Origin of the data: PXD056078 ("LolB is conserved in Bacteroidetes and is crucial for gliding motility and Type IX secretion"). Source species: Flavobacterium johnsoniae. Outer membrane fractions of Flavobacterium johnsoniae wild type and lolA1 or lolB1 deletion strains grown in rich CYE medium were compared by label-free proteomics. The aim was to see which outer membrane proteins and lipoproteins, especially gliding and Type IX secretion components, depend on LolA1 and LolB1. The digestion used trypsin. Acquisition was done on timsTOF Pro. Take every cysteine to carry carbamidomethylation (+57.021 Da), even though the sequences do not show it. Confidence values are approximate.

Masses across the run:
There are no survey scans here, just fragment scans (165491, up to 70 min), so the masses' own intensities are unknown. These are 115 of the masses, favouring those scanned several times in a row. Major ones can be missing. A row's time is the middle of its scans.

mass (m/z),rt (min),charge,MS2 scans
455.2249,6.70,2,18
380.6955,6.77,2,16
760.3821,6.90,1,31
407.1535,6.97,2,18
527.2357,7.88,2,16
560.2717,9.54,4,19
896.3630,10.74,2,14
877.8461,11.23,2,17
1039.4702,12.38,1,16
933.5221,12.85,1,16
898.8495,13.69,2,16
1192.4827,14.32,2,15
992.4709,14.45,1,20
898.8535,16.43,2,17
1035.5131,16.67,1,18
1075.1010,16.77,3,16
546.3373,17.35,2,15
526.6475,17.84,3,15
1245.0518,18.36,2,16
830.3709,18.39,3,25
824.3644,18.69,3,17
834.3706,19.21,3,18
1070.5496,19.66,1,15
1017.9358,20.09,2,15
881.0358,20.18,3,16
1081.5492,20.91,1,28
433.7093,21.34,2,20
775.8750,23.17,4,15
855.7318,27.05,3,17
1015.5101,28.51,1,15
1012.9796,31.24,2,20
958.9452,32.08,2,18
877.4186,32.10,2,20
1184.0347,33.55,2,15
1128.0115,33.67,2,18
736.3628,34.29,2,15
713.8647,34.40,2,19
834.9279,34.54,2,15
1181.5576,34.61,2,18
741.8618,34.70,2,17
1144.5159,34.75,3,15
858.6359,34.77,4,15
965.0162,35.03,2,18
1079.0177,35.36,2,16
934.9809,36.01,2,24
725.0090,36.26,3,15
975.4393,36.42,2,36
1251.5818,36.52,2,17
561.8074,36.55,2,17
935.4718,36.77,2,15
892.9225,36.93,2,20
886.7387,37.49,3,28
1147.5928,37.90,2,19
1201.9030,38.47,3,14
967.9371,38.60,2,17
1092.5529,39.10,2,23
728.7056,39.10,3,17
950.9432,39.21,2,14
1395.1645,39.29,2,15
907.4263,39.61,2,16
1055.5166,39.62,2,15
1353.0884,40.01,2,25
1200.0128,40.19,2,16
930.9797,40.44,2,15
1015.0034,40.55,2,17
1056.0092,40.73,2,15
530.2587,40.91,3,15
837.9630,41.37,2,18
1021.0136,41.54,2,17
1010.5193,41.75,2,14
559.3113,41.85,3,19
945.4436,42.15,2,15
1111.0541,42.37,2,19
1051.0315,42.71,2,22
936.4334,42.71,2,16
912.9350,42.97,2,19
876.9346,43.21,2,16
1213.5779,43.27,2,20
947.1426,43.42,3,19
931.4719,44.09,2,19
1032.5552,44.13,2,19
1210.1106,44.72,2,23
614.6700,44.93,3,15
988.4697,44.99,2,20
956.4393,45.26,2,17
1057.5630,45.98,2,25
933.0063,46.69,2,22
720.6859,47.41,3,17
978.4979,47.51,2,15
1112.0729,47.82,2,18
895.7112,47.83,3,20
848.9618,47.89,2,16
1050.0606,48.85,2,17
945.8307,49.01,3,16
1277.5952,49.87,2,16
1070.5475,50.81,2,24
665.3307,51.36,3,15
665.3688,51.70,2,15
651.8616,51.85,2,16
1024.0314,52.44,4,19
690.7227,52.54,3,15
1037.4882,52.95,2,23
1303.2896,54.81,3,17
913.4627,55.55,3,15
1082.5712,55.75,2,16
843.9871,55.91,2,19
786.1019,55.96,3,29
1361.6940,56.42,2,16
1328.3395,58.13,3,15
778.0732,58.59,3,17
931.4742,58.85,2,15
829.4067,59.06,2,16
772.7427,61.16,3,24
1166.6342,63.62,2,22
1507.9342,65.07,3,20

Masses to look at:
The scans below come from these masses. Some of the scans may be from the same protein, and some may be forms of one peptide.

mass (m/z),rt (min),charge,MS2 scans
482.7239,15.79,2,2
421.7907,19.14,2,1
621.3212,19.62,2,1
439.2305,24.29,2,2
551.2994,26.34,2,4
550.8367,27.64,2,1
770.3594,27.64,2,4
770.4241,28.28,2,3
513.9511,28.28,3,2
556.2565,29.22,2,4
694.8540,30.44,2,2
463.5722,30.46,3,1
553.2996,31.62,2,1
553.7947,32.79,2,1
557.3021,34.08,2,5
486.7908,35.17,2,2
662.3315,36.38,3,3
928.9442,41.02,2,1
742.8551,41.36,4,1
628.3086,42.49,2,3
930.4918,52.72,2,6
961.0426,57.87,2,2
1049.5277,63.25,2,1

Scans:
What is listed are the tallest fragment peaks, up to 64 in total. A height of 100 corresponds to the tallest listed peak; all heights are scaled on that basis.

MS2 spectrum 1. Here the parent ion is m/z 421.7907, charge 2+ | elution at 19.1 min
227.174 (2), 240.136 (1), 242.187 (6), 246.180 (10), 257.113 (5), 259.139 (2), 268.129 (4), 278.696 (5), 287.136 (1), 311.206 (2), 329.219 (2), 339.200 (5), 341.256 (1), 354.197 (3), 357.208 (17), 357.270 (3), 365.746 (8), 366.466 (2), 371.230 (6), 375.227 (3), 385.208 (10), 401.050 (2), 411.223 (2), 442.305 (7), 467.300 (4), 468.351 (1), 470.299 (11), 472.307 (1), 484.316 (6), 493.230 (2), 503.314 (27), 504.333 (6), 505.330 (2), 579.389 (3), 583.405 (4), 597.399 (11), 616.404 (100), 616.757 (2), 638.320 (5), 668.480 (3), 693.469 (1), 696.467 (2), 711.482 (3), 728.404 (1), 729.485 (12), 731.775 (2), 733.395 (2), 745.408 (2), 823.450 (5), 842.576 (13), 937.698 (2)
Peak labels: 246.180 -> y2, 375.227 -> y3, 503.314 -> y4, 616.404 -> y5, 729.485 -> y6, 227.174 -> b2, 468.351 -> b4, 597.399 -> b5, 696.467 -> b6, 357.208 -> y3-H2O, 711.482 -> y6-H2O, 579.389 -> b5-H2O, 242.187 -> internal IK, 371.230 -> internal IKE, 470.299 -> internal IKEV
Top candidate: LIIKEVK, 0.99
Source protein: Ferredoxin (Fjoh_1048, A5FL38)

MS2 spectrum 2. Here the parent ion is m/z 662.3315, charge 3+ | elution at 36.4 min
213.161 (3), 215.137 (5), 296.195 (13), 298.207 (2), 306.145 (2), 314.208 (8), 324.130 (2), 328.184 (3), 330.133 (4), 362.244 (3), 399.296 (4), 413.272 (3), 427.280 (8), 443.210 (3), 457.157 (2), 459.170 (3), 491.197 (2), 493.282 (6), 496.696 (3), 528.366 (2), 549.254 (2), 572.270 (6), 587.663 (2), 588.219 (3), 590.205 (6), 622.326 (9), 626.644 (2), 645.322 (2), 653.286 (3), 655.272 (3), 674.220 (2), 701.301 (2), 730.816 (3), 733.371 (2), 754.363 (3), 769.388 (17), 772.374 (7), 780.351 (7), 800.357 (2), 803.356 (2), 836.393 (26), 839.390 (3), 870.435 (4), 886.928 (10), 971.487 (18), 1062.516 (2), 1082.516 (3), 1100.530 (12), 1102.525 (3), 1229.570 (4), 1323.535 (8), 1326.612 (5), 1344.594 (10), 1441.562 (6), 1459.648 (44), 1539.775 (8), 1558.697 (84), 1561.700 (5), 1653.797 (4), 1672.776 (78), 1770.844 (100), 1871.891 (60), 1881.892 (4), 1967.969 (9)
Peak labels: 362.244 -> y3, 493.282 -> y4, 622.326 -> y5, 769.388 -> y6, 870.435 -> y7, 971.487 -> y8, 1100.530 -> y9, 1229.570 -> y10, 1344.594 -> y11, 1459.648 -> y12, 1558.697 -> y13, 836.393 -> y14++, 1770.844 -> y15, 1871.891 -> y16, 215.137 -> b2, 314.208 -> b3, 1082.516 -> y9-H2O, 296.195 -> b3-H2O, 213.161 -> internal VL, 328.184 -> internal LVD, 459.170 -> internal VDDE
Top candidate: ITVLVDDEETTFEMSKK, 0.99
Source protein: Ferredoxin (Fjoh_1048, A5FL38)

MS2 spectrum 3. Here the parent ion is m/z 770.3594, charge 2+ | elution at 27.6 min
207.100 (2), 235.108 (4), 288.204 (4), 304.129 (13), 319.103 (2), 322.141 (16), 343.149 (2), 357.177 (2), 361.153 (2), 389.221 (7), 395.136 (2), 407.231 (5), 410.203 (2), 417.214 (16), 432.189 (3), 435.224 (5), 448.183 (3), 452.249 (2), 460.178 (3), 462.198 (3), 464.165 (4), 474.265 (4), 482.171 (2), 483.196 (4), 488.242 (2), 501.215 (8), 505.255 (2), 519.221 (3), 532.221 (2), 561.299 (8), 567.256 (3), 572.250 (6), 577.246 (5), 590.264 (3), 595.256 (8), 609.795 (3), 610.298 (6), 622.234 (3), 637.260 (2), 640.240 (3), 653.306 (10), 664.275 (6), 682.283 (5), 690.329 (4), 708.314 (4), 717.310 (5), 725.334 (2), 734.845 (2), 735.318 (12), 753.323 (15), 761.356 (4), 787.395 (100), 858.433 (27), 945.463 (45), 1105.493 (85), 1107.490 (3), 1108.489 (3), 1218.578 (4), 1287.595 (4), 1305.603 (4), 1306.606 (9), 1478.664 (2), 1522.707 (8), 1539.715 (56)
Peak labels: 288.204 -> y2, 474.265 -> y4, 561.299 -> y5, 690.329 -> y6, 787.395 -> y7, 858.433 -> y8, 945.463 -> y9, 1105.493 -> y10, 1218.578 -> y11, 609.795 -> y11++, 1305.603 -> y12, 653.306 -> y12++, 734.845 -> y13++, 235.108 -> b2, 322.141 -> b3, 435.224 -> b4, 595.256 -> b5, 682.283 -> b6, 753.323 -> b7, 1287.595 -> y12-H2O, 304.129 -> b3-H2O, 417.214 -> b4-H2O, 577.246 -> b5-H2O, 664.275 -> b6-H2O, 735.318 -> b7-H2O, 407.231 -> a4, 567.256 -> a5, 761.356 -> p-H2O++, 1539.715 -> p, 361.153 -> internal SIC, 432.189 -> internal ICSA, 448.183 -> internal SICS
Top candidate: AYSICSAPESGELR, 0.99
Source protein: Ferredoxin (Fjoh_1048, A5FL38)

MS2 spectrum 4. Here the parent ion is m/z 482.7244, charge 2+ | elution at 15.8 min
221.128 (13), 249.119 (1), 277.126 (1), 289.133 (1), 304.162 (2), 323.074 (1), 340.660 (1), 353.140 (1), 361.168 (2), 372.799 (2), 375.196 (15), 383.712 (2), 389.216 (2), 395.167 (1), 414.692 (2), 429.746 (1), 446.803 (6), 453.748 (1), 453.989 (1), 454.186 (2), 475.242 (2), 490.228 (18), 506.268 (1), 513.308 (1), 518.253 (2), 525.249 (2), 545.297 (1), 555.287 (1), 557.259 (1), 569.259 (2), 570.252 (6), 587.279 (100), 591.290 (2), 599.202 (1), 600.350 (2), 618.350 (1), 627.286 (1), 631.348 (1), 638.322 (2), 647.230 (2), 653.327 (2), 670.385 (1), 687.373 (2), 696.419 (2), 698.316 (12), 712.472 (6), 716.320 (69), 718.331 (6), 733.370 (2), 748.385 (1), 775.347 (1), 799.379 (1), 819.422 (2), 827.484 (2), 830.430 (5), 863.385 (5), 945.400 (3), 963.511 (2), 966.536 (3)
Peak labels: 304.162 -> y2, 375.196 -> y3, 490.228 -> y4, 587.279 -> y5, 716.320 -> y6, 863.385 -> y7, 249.119 -> b2, 569.259 -> y5-H2O, 570.252 -> y5-NH3, 698.316 -> y6-H2O, 221.128 -> a2
Top candidate: TFEPDAER, 0.99
Source protein: Ferredoxin (Fjoh_1048, A5FL38)

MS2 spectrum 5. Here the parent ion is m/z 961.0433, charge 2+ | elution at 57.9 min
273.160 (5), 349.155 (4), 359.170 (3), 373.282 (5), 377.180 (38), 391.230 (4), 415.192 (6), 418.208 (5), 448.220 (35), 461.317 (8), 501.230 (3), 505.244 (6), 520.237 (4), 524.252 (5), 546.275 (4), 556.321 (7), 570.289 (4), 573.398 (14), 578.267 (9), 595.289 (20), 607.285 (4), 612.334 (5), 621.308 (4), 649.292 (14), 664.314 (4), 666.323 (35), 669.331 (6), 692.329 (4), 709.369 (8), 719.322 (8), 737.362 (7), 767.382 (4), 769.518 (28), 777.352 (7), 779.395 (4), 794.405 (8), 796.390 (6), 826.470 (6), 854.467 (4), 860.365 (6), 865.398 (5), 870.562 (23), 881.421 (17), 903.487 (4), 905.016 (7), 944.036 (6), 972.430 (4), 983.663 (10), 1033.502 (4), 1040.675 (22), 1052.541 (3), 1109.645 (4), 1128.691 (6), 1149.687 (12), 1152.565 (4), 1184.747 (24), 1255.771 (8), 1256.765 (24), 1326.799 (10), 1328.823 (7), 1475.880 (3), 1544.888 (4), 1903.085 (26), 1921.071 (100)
Peak labels: 373.282 -> y3, 573.398 -> y5, 769.518 -> y7, 870.562 -> y8, 983.663 -> y9, 1040.675 -> y10, 1184.747 -> y12, 1255.771 -> y13, 1326.799 -> y14, 1544.888 -> y16, 377.180 -> b3, 448.220 -> b4, 595.289 -> b5, 666.323 -> b6, 737.362 -> b7, 881.421 -> b9, 1152.565 -> b12, 359.170 -> b3-H2O, 578.267 -> b5-NH3, 649.292 -> b6-NH3, 777.352 -> b8-NH3, 1033.502 -> b11-H2O, 709.369 -> a7, 1921.071 -> p
Top candidate: NYVAFAAGSGITPVLSILK, 0.99
Source protein: Ferredoxin (Fjoh_1048, A5FL38)

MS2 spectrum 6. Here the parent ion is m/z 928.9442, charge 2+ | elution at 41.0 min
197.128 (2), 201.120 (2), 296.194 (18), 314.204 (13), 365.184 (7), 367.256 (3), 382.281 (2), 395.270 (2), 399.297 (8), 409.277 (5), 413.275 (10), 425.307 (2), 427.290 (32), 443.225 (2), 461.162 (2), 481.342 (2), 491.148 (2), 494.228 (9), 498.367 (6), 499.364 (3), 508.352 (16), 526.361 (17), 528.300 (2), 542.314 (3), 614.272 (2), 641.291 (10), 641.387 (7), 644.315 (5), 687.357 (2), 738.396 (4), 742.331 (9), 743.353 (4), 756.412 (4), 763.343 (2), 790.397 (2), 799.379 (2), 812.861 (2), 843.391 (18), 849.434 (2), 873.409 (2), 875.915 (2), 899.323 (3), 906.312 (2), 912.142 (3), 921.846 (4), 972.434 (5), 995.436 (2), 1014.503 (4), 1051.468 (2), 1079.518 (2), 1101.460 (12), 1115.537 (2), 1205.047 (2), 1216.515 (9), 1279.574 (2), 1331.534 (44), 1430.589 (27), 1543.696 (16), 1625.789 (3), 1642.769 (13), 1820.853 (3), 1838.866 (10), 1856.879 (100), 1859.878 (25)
Compared with scan 2, this peptide measures about 128.10 Da lighter. Recurring here: that scan's b3. Shifted by that mass: scan 2's y4 to 365.184 (y3 here), y5 to 494.228 (y4 here), y6 to 641.291 (y5 here), y7 to 742.331 (y6 here), y8 to 843.391 (y7 here).
Peak labels: 365.184 -> y3, 494.228 -> y4, 641.291 -> y5, 742.331 -> y6, 843.391 -> y7, 972.434 -> y8, 1101.460 -> y9, 1216.515 -> y10, 1331.534 -> y11, 1430.589 -> y12, 1543.696 -> y13, 1642.769 -> y14, 314.204 -> b3, 427.290 -> b4, 526.361 -> b5, 641.387 -> b6, 756.412 -> b7, 1014.503 -> b9, 1115.537 -> b10, 763.343 -> y13-H2O++, 812.861 -> y14-H2O++, 197.128 -> b2-H2O, 296.194 -> b3-H2O, 409.277 -> b4-H2O, 508.352 -> b5-H2O, 738.396 -> b7-H2O, 399.297 -> a4, 498.367 -> a5, 1856.879 -> p, 413.275 -> internal TVLV
Top candidate: ITVLVDDEETTFEMSK, 0.99
Source protein: Ferredoxin (Fjoh_1048, A5FL38)

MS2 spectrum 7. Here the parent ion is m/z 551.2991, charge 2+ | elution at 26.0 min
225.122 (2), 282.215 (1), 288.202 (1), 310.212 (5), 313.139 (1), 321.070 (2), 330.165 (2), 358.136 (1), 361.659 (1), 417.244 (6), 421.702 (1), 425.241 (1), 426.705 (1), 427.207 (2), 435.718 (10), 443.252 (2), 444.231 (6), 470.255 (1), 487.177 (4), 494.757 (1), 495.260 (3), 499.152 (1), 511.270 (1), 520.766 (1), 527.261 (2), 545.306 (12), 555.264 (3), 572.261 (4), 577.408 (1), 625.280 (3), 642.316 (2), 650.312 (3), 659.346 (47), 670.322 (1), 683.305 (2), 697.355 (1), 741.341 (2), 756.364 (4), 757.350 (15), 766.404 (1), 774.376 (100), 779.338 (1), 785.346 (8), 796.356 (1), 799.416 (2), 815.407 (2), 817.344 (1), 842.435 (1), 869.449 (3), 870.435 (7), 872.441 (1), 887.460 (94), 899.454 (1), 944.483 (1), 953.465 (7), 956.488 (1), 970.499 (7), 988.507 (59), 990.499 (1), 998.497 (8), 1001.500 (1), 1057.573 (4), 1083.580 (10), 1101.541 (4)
Peak labels: 288.202 -> y2, 417.244 -> y3, 545.306 -> y4, 659.346 -> y5, 774.376 -> y6, 887.460 -> y7, 444.231 -> y7++, 988.507 -> y8, 494.757 -> y8++, 443.252 -> b4, 642.316 -> y5-NH3, 756.364 -> y6-H2O, 757.350 -> y6-NH3, 869.449 -> y7-H2O, 870.435 -> y7-NH3, 435.718 -> y7-NH3++, 970.499 -> y8-H2O, 310.212 -> b3-H2O, 425.241 -> b4-H2O, 330.165 -> internal TLD, 358.136 -> internal DNQ, 487.177 -> internal DNQE
Top candidate: LTLDNQEIR, 0.99
Source protein: Ferredoxin (Fjoh_1048, A5FL38)

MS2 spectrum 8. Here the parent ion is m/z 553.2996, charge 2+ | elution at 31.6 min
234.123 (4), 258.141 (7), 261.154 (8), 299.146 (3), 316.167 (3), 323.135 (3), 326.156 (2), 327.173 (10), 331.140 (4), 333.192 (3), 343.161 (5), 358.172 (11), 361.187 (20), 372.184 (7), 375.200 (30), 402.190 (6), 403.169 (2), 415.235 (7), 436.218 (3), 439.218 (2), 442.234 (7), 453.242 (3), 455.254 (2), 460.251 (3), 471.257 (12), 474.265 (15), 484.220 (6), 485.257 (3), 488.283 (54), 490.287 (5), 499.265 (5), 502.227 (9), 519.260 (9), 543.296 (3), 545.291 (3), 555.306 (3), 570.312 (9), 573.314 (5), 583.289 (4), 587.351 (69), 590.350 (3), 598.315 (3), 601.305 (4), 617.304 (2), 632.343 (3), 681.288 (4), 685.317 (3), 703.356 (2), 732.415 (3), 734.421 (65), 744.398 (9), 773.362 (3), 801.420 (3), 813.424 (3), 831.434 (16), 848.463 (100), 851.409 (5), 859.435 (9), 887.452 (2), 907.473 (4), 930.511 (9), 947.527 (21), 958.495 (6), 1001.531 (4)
Peak labels: 261.154 -> y2, 375.200 -> y3, 488.283 -> y4, 587.351 -> y5, 734.421 -> y6, 848.463 -> y7, 947.527 -> y8, 474.265 -> y8++, 258.141 -> b3, 372.184 -> b4, 519.260 -> b5, 358.172 -> y3-NH3, 471.257 -> y4-NH3, 831.434 -> y7-NH3, 930.511 -> y8-NH3, 1001.531 -> y9-NH3, 502.227 -> b5-NH3, 601.305 -> b6-NH3, 361.187 -> internal VNF
Top candidate: SAVNFVLNNK, 0.99
Source protein: Ferredoxin (Fjoh_1048, A5FL38)

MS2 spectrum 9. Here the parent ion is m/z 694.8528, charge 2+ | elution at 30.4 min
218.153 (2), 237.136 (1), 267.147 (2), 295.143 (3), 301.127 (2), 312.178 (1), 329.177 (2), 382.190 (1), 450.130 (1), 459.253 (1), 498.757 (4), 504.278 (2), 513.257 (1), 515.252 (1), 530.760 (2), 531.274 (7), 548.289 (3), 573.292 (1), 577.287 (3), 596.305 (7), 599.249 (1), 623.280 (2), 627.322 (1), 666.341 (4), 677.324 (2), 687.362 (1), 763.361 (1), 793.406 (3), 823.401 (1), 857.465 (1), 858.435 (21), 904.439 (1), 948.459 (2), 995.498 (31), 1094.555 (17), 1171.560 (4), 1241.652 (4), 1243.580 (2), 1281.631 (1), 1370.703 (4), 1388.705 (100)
Peak labels: 218.153 -> y2, 596.305 -> y5, 858.435 -> y7, 995.498 -> y8, 1094.555 -> y9, 1241.652 -> y10, 295.143 -> b2, 531.274 -> b4, 793.406 -> b6, 1171.560 -> b9, 329.177 -> y3-NH3, 513.257 -> b4-H2O, 577.287 -> b9-H2O++, 267.147 -> a2, 1388.705 -> p, 237.136 -> internal VH
Top candidate: FFVHYVYSQAK, 0.99
Source protein: Ferredoxin (Fjoh_1048, A5FL38)

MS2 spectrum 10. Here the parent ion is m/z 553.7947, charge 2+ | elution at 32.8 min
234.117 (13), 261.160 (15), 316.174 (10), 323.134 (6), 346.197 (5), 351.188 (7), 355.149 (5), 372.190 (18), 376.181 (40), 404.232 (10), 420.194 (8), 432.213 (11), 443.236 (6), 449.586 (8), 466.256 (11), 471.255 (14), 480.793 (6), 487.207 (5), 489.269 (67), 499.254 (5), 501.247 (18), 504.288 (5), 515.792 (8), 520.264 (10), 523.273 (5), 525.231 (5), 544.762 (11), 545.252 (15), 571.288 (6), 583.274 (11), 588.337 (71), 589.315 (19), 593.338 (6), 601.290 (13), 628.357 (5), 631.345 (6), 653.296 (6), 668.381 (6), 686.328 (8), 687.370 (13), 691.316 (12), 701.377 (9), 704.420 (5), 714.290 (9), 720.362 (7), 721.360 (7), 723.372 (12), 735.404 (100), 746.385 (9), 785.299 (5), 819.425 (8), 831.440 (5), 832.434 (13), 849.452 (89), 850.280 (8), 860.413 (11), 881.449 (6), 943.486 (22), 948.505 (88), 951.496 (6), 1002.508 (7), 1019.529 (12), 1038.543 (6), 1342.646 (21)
Relative to scan 8, the neutral mass is about 0.99 Da heavier. Shared peaks include that scan's b4 and y2. Moved by the same mass: scan 8's y3 to 376.181, y4 to 489.269, y5 to 588.337, y6 to 735.404, y7 to 849.452.
Peak labels: 261.160 -> y2, 376.181 -> y3, 489.269 -> y4, 588.337 -> y5, 735.404 -> y6, 849.452 -> y7, 948.505 -> y8, 372.190 -> b4, 471.255 -> y4-H2O, 832.434 -> y7-NH3, 466.256 -> y8-NH3++, 501.247 -> b5-H2O, 601.290 -> b6-NH3
Top candidate: SAVNFVLN(deam)NK, 0.90; or SAVNFVLNN(deam)K, 0.10
The fragments leave the site open.
Source protein: Ferredoxin (Fjoh_1048, A5FL38)

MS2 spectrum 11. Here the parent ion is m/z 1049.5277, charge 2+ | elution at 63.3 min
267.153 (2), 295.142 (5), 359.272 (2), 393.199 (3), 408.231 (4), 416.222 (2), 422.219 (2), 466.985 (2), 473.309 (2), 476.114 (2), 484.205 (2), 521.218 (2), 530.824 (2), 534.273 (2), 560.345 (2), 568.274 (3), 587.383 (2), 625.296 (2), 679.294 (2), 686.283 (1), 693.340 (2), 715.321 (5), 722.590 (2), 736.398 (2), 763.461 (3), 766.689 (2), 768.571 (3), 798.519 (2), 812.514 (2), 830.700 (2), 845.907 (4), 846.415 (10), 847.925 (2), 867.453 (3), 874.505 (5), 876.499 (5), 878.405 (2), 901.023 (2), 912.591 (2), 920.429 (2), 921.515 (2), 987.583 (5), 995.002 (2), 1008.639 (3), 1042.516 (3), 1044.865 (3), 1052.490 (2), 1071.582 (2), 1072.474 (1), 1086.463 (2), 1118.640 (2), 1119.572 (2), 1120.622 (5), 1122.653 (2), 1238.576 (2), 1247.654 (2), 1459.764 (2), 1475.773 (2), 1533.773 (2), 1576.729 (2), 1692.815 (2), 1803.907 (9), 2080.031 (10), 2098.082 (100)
Peak labels: 359.272 -> y3, 473.309 -> y4, 560.345 -> y5, 874.505 -> y8, 987.583 -> y9, 1118.640 -> y10, 1247.654 -> y11, 845.907 -> y15++, 1803.907 -> y16, 295.142 -> b2, 408.231 -> b3, 267.153 -> a2
Top candidate: FFLCGPEEMINTVSNVLK, 0.99
Source protein: Ferredoxin (Fjoh_1048, A5FL38)

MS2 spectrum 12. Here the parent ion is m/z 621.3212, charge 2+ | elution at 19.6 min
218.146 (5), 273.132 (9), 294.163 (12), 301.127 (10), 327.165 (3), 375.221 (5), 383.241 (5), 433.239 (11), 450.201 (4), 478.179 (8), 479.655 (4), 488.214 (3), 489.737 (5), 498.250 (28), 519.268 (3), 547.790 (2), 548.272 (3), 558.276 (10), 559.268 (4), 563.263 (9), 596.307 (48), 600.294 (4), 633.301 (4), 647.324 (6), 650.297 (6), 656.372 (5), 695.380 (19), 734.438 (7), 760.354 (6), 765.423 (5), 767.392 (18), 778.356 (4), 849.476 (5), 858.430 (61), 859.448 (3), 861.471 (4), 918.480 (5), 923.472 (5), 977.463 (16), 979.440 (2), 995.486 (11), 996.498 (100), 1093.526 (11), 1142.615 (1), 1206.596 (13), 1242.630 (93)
Relative to scan 9, the neutral mass is about 147.06 Da lighter. Shared peaks include scan 9's y2, y5, y7 and y8.
Peak labels: 218.146 -> y2, 433.239 -> y4, 596.307 -> y5, 695.380 -> y6, 858.430 -> y7, 995.486 -> y8, 498.250 -> y8++, 547.790 -> y9++, 548.272 -> b9++, 489.737 -> y8-NH3++, 450.201 -> internal YSQA, 563.263 -> internal HYVY
Top candidate: FVHYVYSQAK, 0.99
Source protein: Ferredoxin (Fjoh_1048, A5FL38)

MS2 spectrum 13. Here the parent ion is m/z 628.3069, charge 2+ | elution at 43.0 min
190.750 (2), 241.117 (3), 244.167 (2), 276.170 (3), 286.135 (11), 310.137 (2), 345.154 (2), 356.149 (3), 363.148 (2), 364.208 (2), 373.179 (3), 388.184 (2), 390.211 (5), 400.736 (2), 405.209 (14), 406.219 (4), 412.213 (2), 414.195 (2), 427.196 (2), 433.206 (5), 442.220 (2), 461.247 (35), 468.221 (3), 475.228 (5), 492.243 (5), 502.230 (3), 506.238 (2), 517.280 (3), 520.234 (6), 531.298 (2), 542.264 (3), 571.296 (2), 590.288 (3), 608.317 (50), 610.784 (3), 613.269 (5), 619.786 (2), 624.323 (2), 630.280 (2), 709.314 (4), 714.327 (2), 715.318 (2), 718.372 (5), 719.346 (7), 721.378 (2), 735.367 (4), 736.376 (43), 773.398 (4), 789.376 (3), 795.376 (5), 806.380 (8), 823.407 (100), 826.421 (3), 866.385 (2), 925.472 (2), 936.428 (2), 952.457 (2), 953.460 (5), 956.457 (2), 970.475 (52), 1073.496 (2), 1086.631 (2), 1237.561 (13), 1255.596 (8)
Peak labels: 276.170 -> y2, 390.211 -> y3, 461.247 -> y4, 608.317 -> y5, 736.376 -> y6, 823.407 -> y7, 412.213 -> y7++, 970.475 -> y8, 286.135 -> b3, 433.206 -> b4, 520.234 -> b5, 795.376 -> b7, 373.179 -> y3-NH3, 718.372 -> y6-H2O, 719.346 -> y6-NH3, 806.380 -> y7-NH3, 952.457 -> y8-H2O, 953.460 -> y8-NH3, 502.230 -> b5-H2O, 630.280 -> b6-H2O, 492.243 -> a5, 619.786 -> p-NH3++
Top candidate: N(deam)GLFSQFANTR, 0.98
Source protein: Ferredoxin (Fjoh_1048, A5FL38)

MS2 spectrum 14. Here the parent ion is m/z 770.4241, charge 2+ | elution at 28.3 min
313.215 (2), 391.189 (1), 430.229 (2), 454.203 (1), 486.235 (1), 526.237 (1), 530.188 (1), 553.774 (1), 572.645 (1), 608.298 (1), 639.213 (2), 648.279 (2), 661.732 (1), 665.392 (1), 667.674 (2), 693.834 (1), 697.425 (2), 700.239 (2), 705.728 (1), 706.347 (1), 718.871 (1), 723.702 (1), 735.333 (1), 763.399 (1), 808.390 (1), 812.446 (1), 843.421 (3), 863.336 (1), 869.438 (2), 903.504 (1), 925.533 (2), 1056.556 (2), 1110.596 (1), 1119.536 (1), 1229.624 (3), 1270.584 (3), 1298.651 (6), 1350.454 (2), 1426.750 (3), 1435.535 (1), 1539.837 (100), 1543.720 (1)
Peak labels: 430.229 -> y4, 843.421 -> y8, 1298.651 -> y13, 1426.750 -> y14, 697.425 -> b7, 925.533 -> b9, 1110.596 -> b11, 1539.837 -> p
Top candidate: LKAGDVLEVGQPEGK, 0.90
Source protein: Ferredoxin (Fjoh_1048, A5FL38)

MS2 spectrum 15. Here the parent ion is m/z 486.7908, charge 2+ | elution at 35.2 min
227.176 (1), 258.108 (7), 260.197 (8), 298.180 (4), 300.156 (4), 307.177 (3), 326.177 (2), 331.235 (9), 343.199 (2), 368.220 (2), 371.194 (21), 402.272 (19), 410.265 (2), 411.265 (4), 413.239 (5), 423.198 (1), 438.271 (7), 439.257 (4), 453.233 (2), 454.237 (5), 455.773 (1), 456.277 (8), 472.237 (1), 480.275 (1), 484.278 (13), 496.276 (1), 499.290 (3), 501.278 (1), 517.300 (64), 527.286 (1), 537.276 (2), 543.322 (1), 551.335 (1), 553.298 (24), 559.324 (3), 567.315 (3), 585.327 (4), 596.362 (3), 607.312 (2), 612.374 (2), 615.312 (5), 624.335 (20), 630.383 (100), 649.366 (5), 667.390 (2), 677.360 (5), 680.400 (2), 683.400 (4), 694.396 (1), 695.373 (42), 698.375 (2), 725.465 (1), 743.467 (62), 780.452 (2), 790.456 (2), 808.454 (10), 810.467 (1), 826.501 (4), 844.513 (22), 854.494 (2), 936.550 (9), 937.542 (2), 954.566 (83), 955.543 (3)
Peak labels: 260.197 -> y2, 331.235 -> y3, 402.272 -> y4, 517.300 -> y5, 630.383 -> y6, 743.467 -> y7, 844.513 -> y8, 343.199 -> b3, 456.277 -> b4, 499.290 -> y5-H2O, 612.374 -> y6-H2O, 725.465 -> y7-H2O, 826.501 -> y8-H2O, 438.271 -> b4-H2O, 439.257 -> b4-NH3, 553.298 -> b5-H2O, 624.335 -> b6-H2O, 695.373 -> b7-H2O, 808.454 -> b8-H2O, 227.176 -> internal IL, 258.108 -> internal DAA, 300.156 -> internal LDA, 371.194 -> internal LDAA, 413.239 -> internal ILDA
Top candidate: QTILDAALK, 0.99
Source protein: Ferredoxin (Fjoh_1048, A5FL38)

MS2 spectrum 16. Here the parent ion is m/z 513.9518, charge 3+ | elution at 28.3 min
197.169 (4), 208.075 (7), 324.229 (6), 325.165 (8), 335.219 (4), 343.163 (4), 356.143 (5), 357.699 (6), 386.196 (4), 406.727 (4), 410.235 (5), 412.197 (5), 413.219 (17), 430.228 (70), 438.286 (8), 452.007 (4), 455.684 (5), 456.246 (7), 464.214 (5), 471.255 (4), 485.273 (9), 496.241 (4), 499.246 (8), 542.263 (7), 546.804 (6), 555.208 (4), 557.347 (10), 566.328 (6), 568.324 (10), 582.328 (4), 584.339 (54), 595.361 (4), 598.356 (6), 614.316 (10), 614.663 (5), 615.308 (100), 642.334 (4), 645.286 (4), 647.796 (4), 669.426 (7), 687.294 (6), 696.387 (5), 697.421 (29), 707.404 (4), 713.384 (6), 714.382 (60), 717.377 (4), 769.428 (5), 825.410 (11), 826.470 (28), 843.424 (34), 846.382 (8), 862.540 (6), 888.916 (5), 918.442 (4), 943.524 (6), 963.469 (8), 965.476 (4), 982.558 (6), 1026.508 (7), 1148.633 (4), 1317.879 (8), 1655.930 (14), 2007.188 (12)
Same neutral mass as scan 14, in a different charge state and at about the same time. Recurring here: that scan's b7, y4 and y8.
Peak labels: 430.228 -> y4, 615.308 -> y6, 714.382 -> y7, 357.699 -> y7++, 843.424 -> y8, 614.316 -> y12++, 485.273 -> b5, 584.339 -> b6, 697.421 -> b7, 826.470 -> b8, 982.558 -> b10, 825.410 -> y8-H2O, 566.328 -> b6-H2O, 546.804 -> b11-H2O++, 669.426 -> a7, 343.163 -> internal AGDV
Top candidate: LKAGDVLEVGQPEGK, 0.99
Source protein: Ferredoxin (Fjoh_1048, A5FL38)

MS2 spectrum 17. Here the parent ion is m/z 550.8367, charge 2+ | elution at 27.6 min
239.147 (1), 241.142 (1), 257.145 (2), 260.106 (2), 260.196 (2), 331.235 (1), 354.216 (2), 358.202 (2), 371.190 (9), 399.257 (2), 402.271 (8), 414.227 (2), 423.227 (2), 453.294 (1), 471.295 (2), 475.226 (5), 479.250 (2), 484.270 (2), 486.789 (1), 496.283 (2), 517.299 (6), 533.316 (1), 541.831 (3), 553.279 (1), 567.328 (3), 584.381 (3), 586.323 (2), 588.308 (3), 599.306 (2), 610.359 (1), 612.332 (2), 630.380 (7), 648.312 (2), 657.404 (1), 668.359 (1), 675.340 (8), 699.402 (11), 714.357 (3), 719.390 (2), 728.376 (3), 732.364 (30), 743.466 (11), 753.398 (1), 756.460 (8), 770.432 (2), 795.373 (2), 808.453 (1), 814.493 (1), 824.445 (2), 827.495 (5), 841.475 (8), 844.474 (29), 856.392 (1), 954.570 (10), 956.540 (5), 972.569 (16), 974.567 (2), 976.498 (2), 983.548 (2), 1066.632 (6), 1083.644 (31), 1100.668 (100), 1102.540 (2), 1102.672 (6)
Compared with scan 15, the neutral mass is about 128.09 Da heavier. The peaks in common include that scan's y2, y3, y4, y5, y6 and y7. Moved by the same mass: that scan's b3 to 471.295 (b4 here), b4 to 584.381 (b5 here).
Peak labels: 260.196 -> y2, 331.235 -> y3, 402.271 -> y4, 517.299 -> y5, 630.380 -> y6, 743.466 -> y7, 972.569 -> y9, 486.789 -> y9++, 471.295 -> b4, 584.381 -> b5, 699.402 -> b6, 770.432 -> b7, 841.475 -> b8, 954.570 -> b9, 827.495 -> y8-NH3, 239.147 -> b2-H2O, 824.445 -> b8-NH3, 541.831 -> p-H2O++, 1100.668 -> p, 371.190 -> internal LDAA
Top candidate: KQTILDAALK, 0.99
Source protein: Ferredoxin (Fjoh_1048, A5FL38)

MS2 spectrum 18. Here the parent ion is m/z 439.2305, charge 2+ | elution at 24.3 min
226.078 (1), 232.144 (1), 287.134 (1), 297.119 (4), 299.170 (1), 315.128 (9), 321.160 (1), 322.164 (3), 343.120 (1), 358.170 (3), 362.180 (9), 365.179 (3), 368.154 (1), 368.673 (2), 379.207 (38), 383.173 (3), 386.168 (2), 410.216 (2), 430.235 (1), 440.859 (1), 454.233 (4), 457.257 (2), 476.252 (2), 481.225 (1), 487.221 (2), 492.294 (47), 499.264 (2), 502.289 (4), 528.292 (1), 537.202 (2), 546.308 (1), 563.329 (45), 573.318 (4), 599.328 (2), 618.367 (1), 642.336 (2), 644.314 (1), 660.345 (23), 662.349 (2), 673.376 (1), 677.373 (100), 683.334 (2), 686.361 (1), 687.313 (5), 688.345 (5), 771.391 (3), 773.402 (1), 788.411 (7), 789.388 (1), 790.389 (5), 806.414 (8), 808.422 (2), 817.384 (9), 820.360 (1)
Peak labels: 232.144 -> y2, 379.207 -> y3, 492.294 -> y4, 563.329 -> y5, 677.373 -> y6, 806.414 -> y7, 315.128 -> b3, 386.168 -> b4, 362.180 -> y3-NH3, 546.308 -> y5-NH3, 660.345 -> y6-NH3, 788.411 -> y7-H2O, 789.388 -> y7-NH3, 297.119 -> b3-H2O, 368.154 -> b4-H2O, 287.134 -> a3, 358.170 -> a4, 299.170 -> internal NAL
Top candidate: AENALFGR, 0.99
Source protein: Ferredoxin (Fjoh_1048, A5FL38)

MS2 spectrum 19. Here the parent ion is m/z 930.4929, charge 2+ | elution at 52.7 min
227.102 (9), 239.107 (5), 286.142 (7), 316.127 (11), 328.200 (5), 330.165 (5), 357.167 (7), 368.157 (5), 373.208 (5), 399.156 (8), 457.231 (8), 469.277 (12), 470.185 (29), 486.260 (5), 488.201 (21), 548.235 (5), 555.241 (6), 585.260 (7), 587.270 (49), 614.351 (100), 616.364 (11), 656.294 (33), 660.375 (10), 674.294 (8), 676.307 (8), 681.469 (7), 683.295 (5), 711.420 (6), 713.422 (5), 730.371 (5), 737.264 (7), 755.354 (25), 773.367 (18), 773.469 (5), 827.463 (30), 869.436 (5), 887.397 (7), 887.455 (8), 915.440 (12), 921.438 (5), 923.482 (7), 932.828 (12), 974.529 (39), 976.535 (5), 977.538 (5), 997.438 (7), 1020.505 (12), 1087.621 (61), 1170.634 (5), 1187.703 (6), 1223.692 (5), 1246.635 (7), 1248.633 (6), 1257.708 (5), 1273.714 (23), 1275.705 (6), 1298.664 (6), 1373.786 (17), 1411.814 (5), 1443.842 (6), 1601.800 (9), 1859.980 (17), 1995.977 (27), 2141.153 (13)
Peak labels: 614.351 -> y5, 713.422 -> y6, 827.463 -> y7, 974.529 -> y8, 1087.621 -> y9, 1273.714 -> y11, 1443.842 -> y13, 488.201 -> b5, 587.270 -> b6, 674.294 -> b7, 773.367 -> b8, 1246.635 -> b12, 399.156 -> b4-H2O, 470.185 -> b5-H2O, 656.294 -> b7-H2O, 755.354 -> b8-H2O, 1859.980 -> p, 227.102 -> internal PE, 286.142 -> internal DAV
Top candidate: ETADAVSVLFNVPEQLK, 0.99
Source protein: Ferredoxin (Fjoh_1048, A5FL38)

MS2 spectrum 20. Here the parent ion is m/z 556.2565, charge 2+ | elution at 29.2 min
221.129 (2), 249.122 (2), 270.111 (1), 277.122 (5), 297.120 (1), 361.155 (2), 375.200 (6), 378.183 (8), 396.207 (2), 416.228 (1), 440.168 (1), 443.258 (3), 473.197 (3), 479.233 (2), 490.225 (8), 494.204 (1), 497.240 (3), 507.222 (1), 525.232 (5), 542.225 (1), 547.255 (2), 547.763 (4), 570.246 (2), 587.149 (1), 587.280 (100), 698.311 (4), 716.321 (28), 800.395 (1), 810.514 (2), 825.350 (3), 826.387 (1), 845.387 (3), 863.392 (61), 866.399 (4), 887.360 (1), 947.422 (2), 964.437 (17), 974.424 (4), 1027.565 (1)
Relative to scan 4, this peptide measures about 147.06 Da heavier. Shared peaks include scan 4's y3, y4, y5, y6 and y7.
Peak labels: 375.200 -> y3, 490.225 -> y4, 587.280 -> y5, 716.321 -> y6, 863.392 -> y7, 964.437 -> y8, 249.122 -> b2, 525.232 -> b4, 473.197 -> y4-NH3, 570.246 -> y5-NH3, 698.311 -> y6-H2O, 845.387 -> y7-H2O, 947.422 -> y8-NH3, 378.183 -> b3-H2O, 507.222 -> b4-H2O, 221.129 -> a2, 497.240 -> a4, 547.255 -> p-H2O++
Top candidate: FTFEPDAER, 0.99
Source protein: Ferredoxin (Fjoh_1048, A5FL38)

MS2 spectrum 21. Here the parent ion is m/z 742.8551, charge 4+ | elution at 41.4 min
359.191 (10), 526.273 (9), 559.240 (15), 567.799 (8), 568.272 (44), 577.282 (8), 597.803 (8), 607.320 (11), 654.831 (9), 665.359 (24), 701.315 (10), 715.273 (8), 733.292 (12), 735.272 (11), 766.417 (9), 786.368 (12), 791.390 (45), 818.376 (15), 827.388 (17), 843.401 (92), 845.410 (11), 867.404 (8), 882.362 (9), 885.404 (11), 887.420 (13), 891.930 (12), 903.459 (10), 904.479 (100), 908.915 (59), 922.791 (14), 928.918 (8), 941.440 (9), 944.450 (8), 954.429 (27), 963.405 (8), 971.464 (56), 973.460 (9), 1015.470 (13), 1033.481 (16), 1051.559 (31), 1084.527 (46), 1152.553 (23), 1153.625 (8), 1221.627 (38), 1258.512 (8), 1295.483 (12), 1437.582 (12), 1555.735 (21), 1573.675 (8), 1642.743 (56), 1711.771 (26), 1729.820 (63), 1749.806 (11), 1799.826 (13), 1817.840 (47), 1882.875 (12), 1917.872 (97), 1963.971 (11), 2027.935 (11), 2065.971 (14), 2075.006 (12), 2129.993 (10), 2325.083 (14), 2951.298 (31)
Peak labels: 786.368 -> y7, 843.401 -> y8, 971.464 -> y9, 1084.527 -> y10, 1555.735 -> y14, 1642.743 -> y15, 1729.820 -> y16, 577.282 -> y16+++, 908.915 -> y17++, 1917.872 -> y18, 922.791 -> y25+++, 791.390 -> b7, 904.479 -> b8, 1051.559 -> b9, 526.273 -> b9++, 941.440 -> b26+++, 954.429 -> y9-NH3, 1711.771 -> y16-H2O, 1799.826 -> y17-NH3, 567.799 -> b10-H2O++, 1221.627 -> b11-H2O, 654.831 -> b12-H2O++, 827.388 -> b15-H2O++
Top candidate: DSAIKFELFTSSSEENVIQGSQEGHTK, 0.99
Source protein: Ferredoxin (Fjoh_1048, A5FL38)

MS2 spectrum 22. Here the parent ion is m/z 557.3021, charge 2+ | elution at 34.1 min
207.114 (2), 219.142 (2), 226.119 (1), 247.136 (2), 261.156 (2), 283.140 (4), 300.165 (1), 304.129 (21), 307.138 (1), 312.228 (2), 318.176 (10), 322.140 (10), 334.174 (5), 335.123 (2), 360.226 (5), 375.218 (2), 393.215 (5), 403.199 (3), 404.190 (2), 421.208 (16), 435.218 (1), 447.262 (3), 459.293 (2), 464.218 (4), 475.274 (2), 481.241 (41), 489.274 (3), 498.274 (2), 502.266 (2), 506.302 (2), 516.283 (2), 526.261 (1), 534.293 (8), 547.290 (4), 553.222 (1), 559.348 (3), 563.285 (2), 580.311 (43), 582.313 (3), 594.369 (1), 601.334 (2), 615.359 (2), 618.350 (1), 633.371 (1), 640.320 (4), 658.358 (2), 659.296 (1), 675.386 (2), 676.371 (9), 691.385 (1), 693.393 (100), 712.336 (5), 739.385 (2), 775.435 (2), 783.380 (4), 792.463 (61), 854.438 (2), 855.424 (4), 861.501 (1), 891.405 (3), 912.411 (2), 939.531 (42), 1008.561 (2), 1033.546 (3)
Peak labels: 261.156 -> y2, 318.176 -> y3, 481.241 -> y4, 580.311 -> y5, 693.393 -> y6, 792.463 -> y7, 939.531 -> y8, 322.140 -> b3, 421.208 -> b4, 534.293 -> b5, 300.165 -> y3-H2O, 464.218 -> y4-NH3, 563.285 -> y5-NH3, 676.371 -> y6-NH3, 775.435 -> y7-NH3, 1008.561 -> y9-H2O, 304.129 -> b3-H2O, 403.199 -> b4-H2O, 516.283 -> b5-H2O, 393.215 -> a4, 312.228 -> internal VLV, 334.174 -> internal SFV, 360.226 -> internal FVL, 447.262 -> internal SFVL
Top candidate: SSFVLVYGNK, 0.99
Source protein: Ferredoxin (Fjoh_1048, A5FL38)

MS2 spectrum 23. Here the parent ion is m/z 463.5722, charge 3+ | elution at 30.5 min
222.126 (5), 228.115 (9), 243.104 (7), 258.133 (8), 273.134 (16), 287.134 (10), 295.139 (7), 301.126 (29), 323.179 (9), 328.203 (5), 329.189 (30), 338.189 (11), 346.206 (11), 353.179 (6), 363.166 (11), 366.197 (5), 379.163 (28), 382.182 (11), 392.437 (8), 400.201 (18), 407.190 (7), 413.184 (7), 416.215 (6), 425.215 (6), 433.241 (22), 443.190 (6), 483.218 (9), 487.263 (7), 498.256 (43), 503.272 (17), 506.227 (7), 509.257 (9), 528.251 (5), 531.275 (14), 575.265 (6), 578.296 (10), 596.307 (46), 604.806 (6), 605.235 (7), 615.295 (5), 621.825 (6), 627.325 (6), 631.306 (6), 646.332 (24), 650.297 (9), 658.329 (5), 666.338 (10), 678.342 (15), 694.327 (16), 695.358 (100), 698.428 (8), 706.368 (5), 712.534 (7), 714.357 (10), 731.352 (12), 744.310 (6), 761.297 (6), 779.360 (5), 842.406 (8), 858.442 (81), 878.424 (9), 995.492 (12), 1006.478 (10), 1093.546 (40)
The same neutral mass as scan 9, at another charge and at about the same time. Shared peaks include that scan's b2, b4, y5, y7 and y8.
Peak labels: 346.206 -> y3, 433.241 -> y4, 596.307 -> y5, 858.442 -> y7, 995.492 -> y8, 498.256 -> y8++, 295.139 -> b2, 531.275 -> b4, 694.327 -> b5, 416.215 -> y4-NH3, 578.296 -> y5-H2O, 678.342 -> y6-NH3, 666.338 -> a5, 287.134 -> internal SQA, 379.163 -> internal YSQ, 400.201 -> internal VHY
Top candidate: FFVHYVYSQAK, 0.99
Source protein: Ferredoxin (Fjoh_1048, A5FL38)

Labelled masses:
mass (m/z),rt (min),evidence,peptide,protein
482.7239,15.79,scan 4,TFEPDAER,Ferredoxin (A5FL38)
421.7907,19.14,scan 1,LIIKEVK,Ferredoxin (A5FL38)
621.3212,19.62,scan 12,FVHYVYSQAK,Ferredoxin (A5FL38)
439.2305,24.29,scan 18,AENALFGR,Ferredoxin (A5FL38)
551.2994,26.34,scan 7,LTLDNQEIR,Ferredoxin (A5FL38)
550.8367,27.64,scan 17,KQTILDAALK,Ferredoxin (A5FL38)
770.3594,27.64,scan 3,AYSICSAPESGELR,Ferredoxin (A5FL38)
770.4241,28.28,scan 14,LKAGDVLEVGQPEGK,Ferredoxin (A5FL38)
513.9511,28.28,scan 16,LKAGDVLEVGQPEGK,Ferredoxin (A5FL38)
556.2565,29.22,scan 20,FTFEPDAER,Ferredoxin (A5FL38)
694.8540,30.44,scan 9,FFVHYVYSQAK,Ferredoxin (A5FL38)
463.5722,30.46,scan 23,FFVHYVYSQAK,Ferredoxin (A5FL38)
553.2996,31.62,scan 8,SAVNFVLNNK,Ferredoxin (A5FL38)
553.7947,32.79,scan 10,SAVNFVLN(deam)NK (site uncertain),Ferredoxin (A5FL38)
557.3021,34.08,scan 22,SSFVLVYGNK,Ferredoxin (A5FL38)
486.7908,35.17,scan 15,QTILDAALK,Ferredoxin (A5FL38)
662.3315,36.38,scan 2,ITVLVDDEETTFEMSKK,Ferredoxin (A5FL38)
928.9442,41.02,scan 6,ITVLVDDEETTFEMSK,Ferredoxin (A5FL38)
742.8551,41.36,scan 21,DSAIKFELFTSSSEENVIQGSQEGHTK,Ferredoxin (A5FL38)
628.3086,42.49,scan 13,N(deam)GLFSQFANTR,Ferredoxin (A5FL38)
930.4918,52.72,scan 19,ETADAVSVLFNVPEQLK,Ferredoxin (A5FL38)
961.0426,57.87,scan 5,NYVAFAAGSGITPVLSILK,Ferredoxin (A5FL38)
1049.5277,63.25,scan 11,FFLCGPEEMINTVSNVLK,Ferredoxin (A5FL38)

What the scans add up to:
- Scans 1, 2, 3, 4, 5, 6, 7, 8, 9, 10, 11, 12, 13, 14, 15, 16, 17, 18, 19, 20, 21, 22 and 23: 20 peptides of Ferredoxin (Fjoh_1048, A5FL38). These scans cover residues 7-13, 15-31, 46-54, 56-69, 77-111, 114-132, 141-150, 172-190, 194-203, 212-229 and 235-287 of its 350 residues.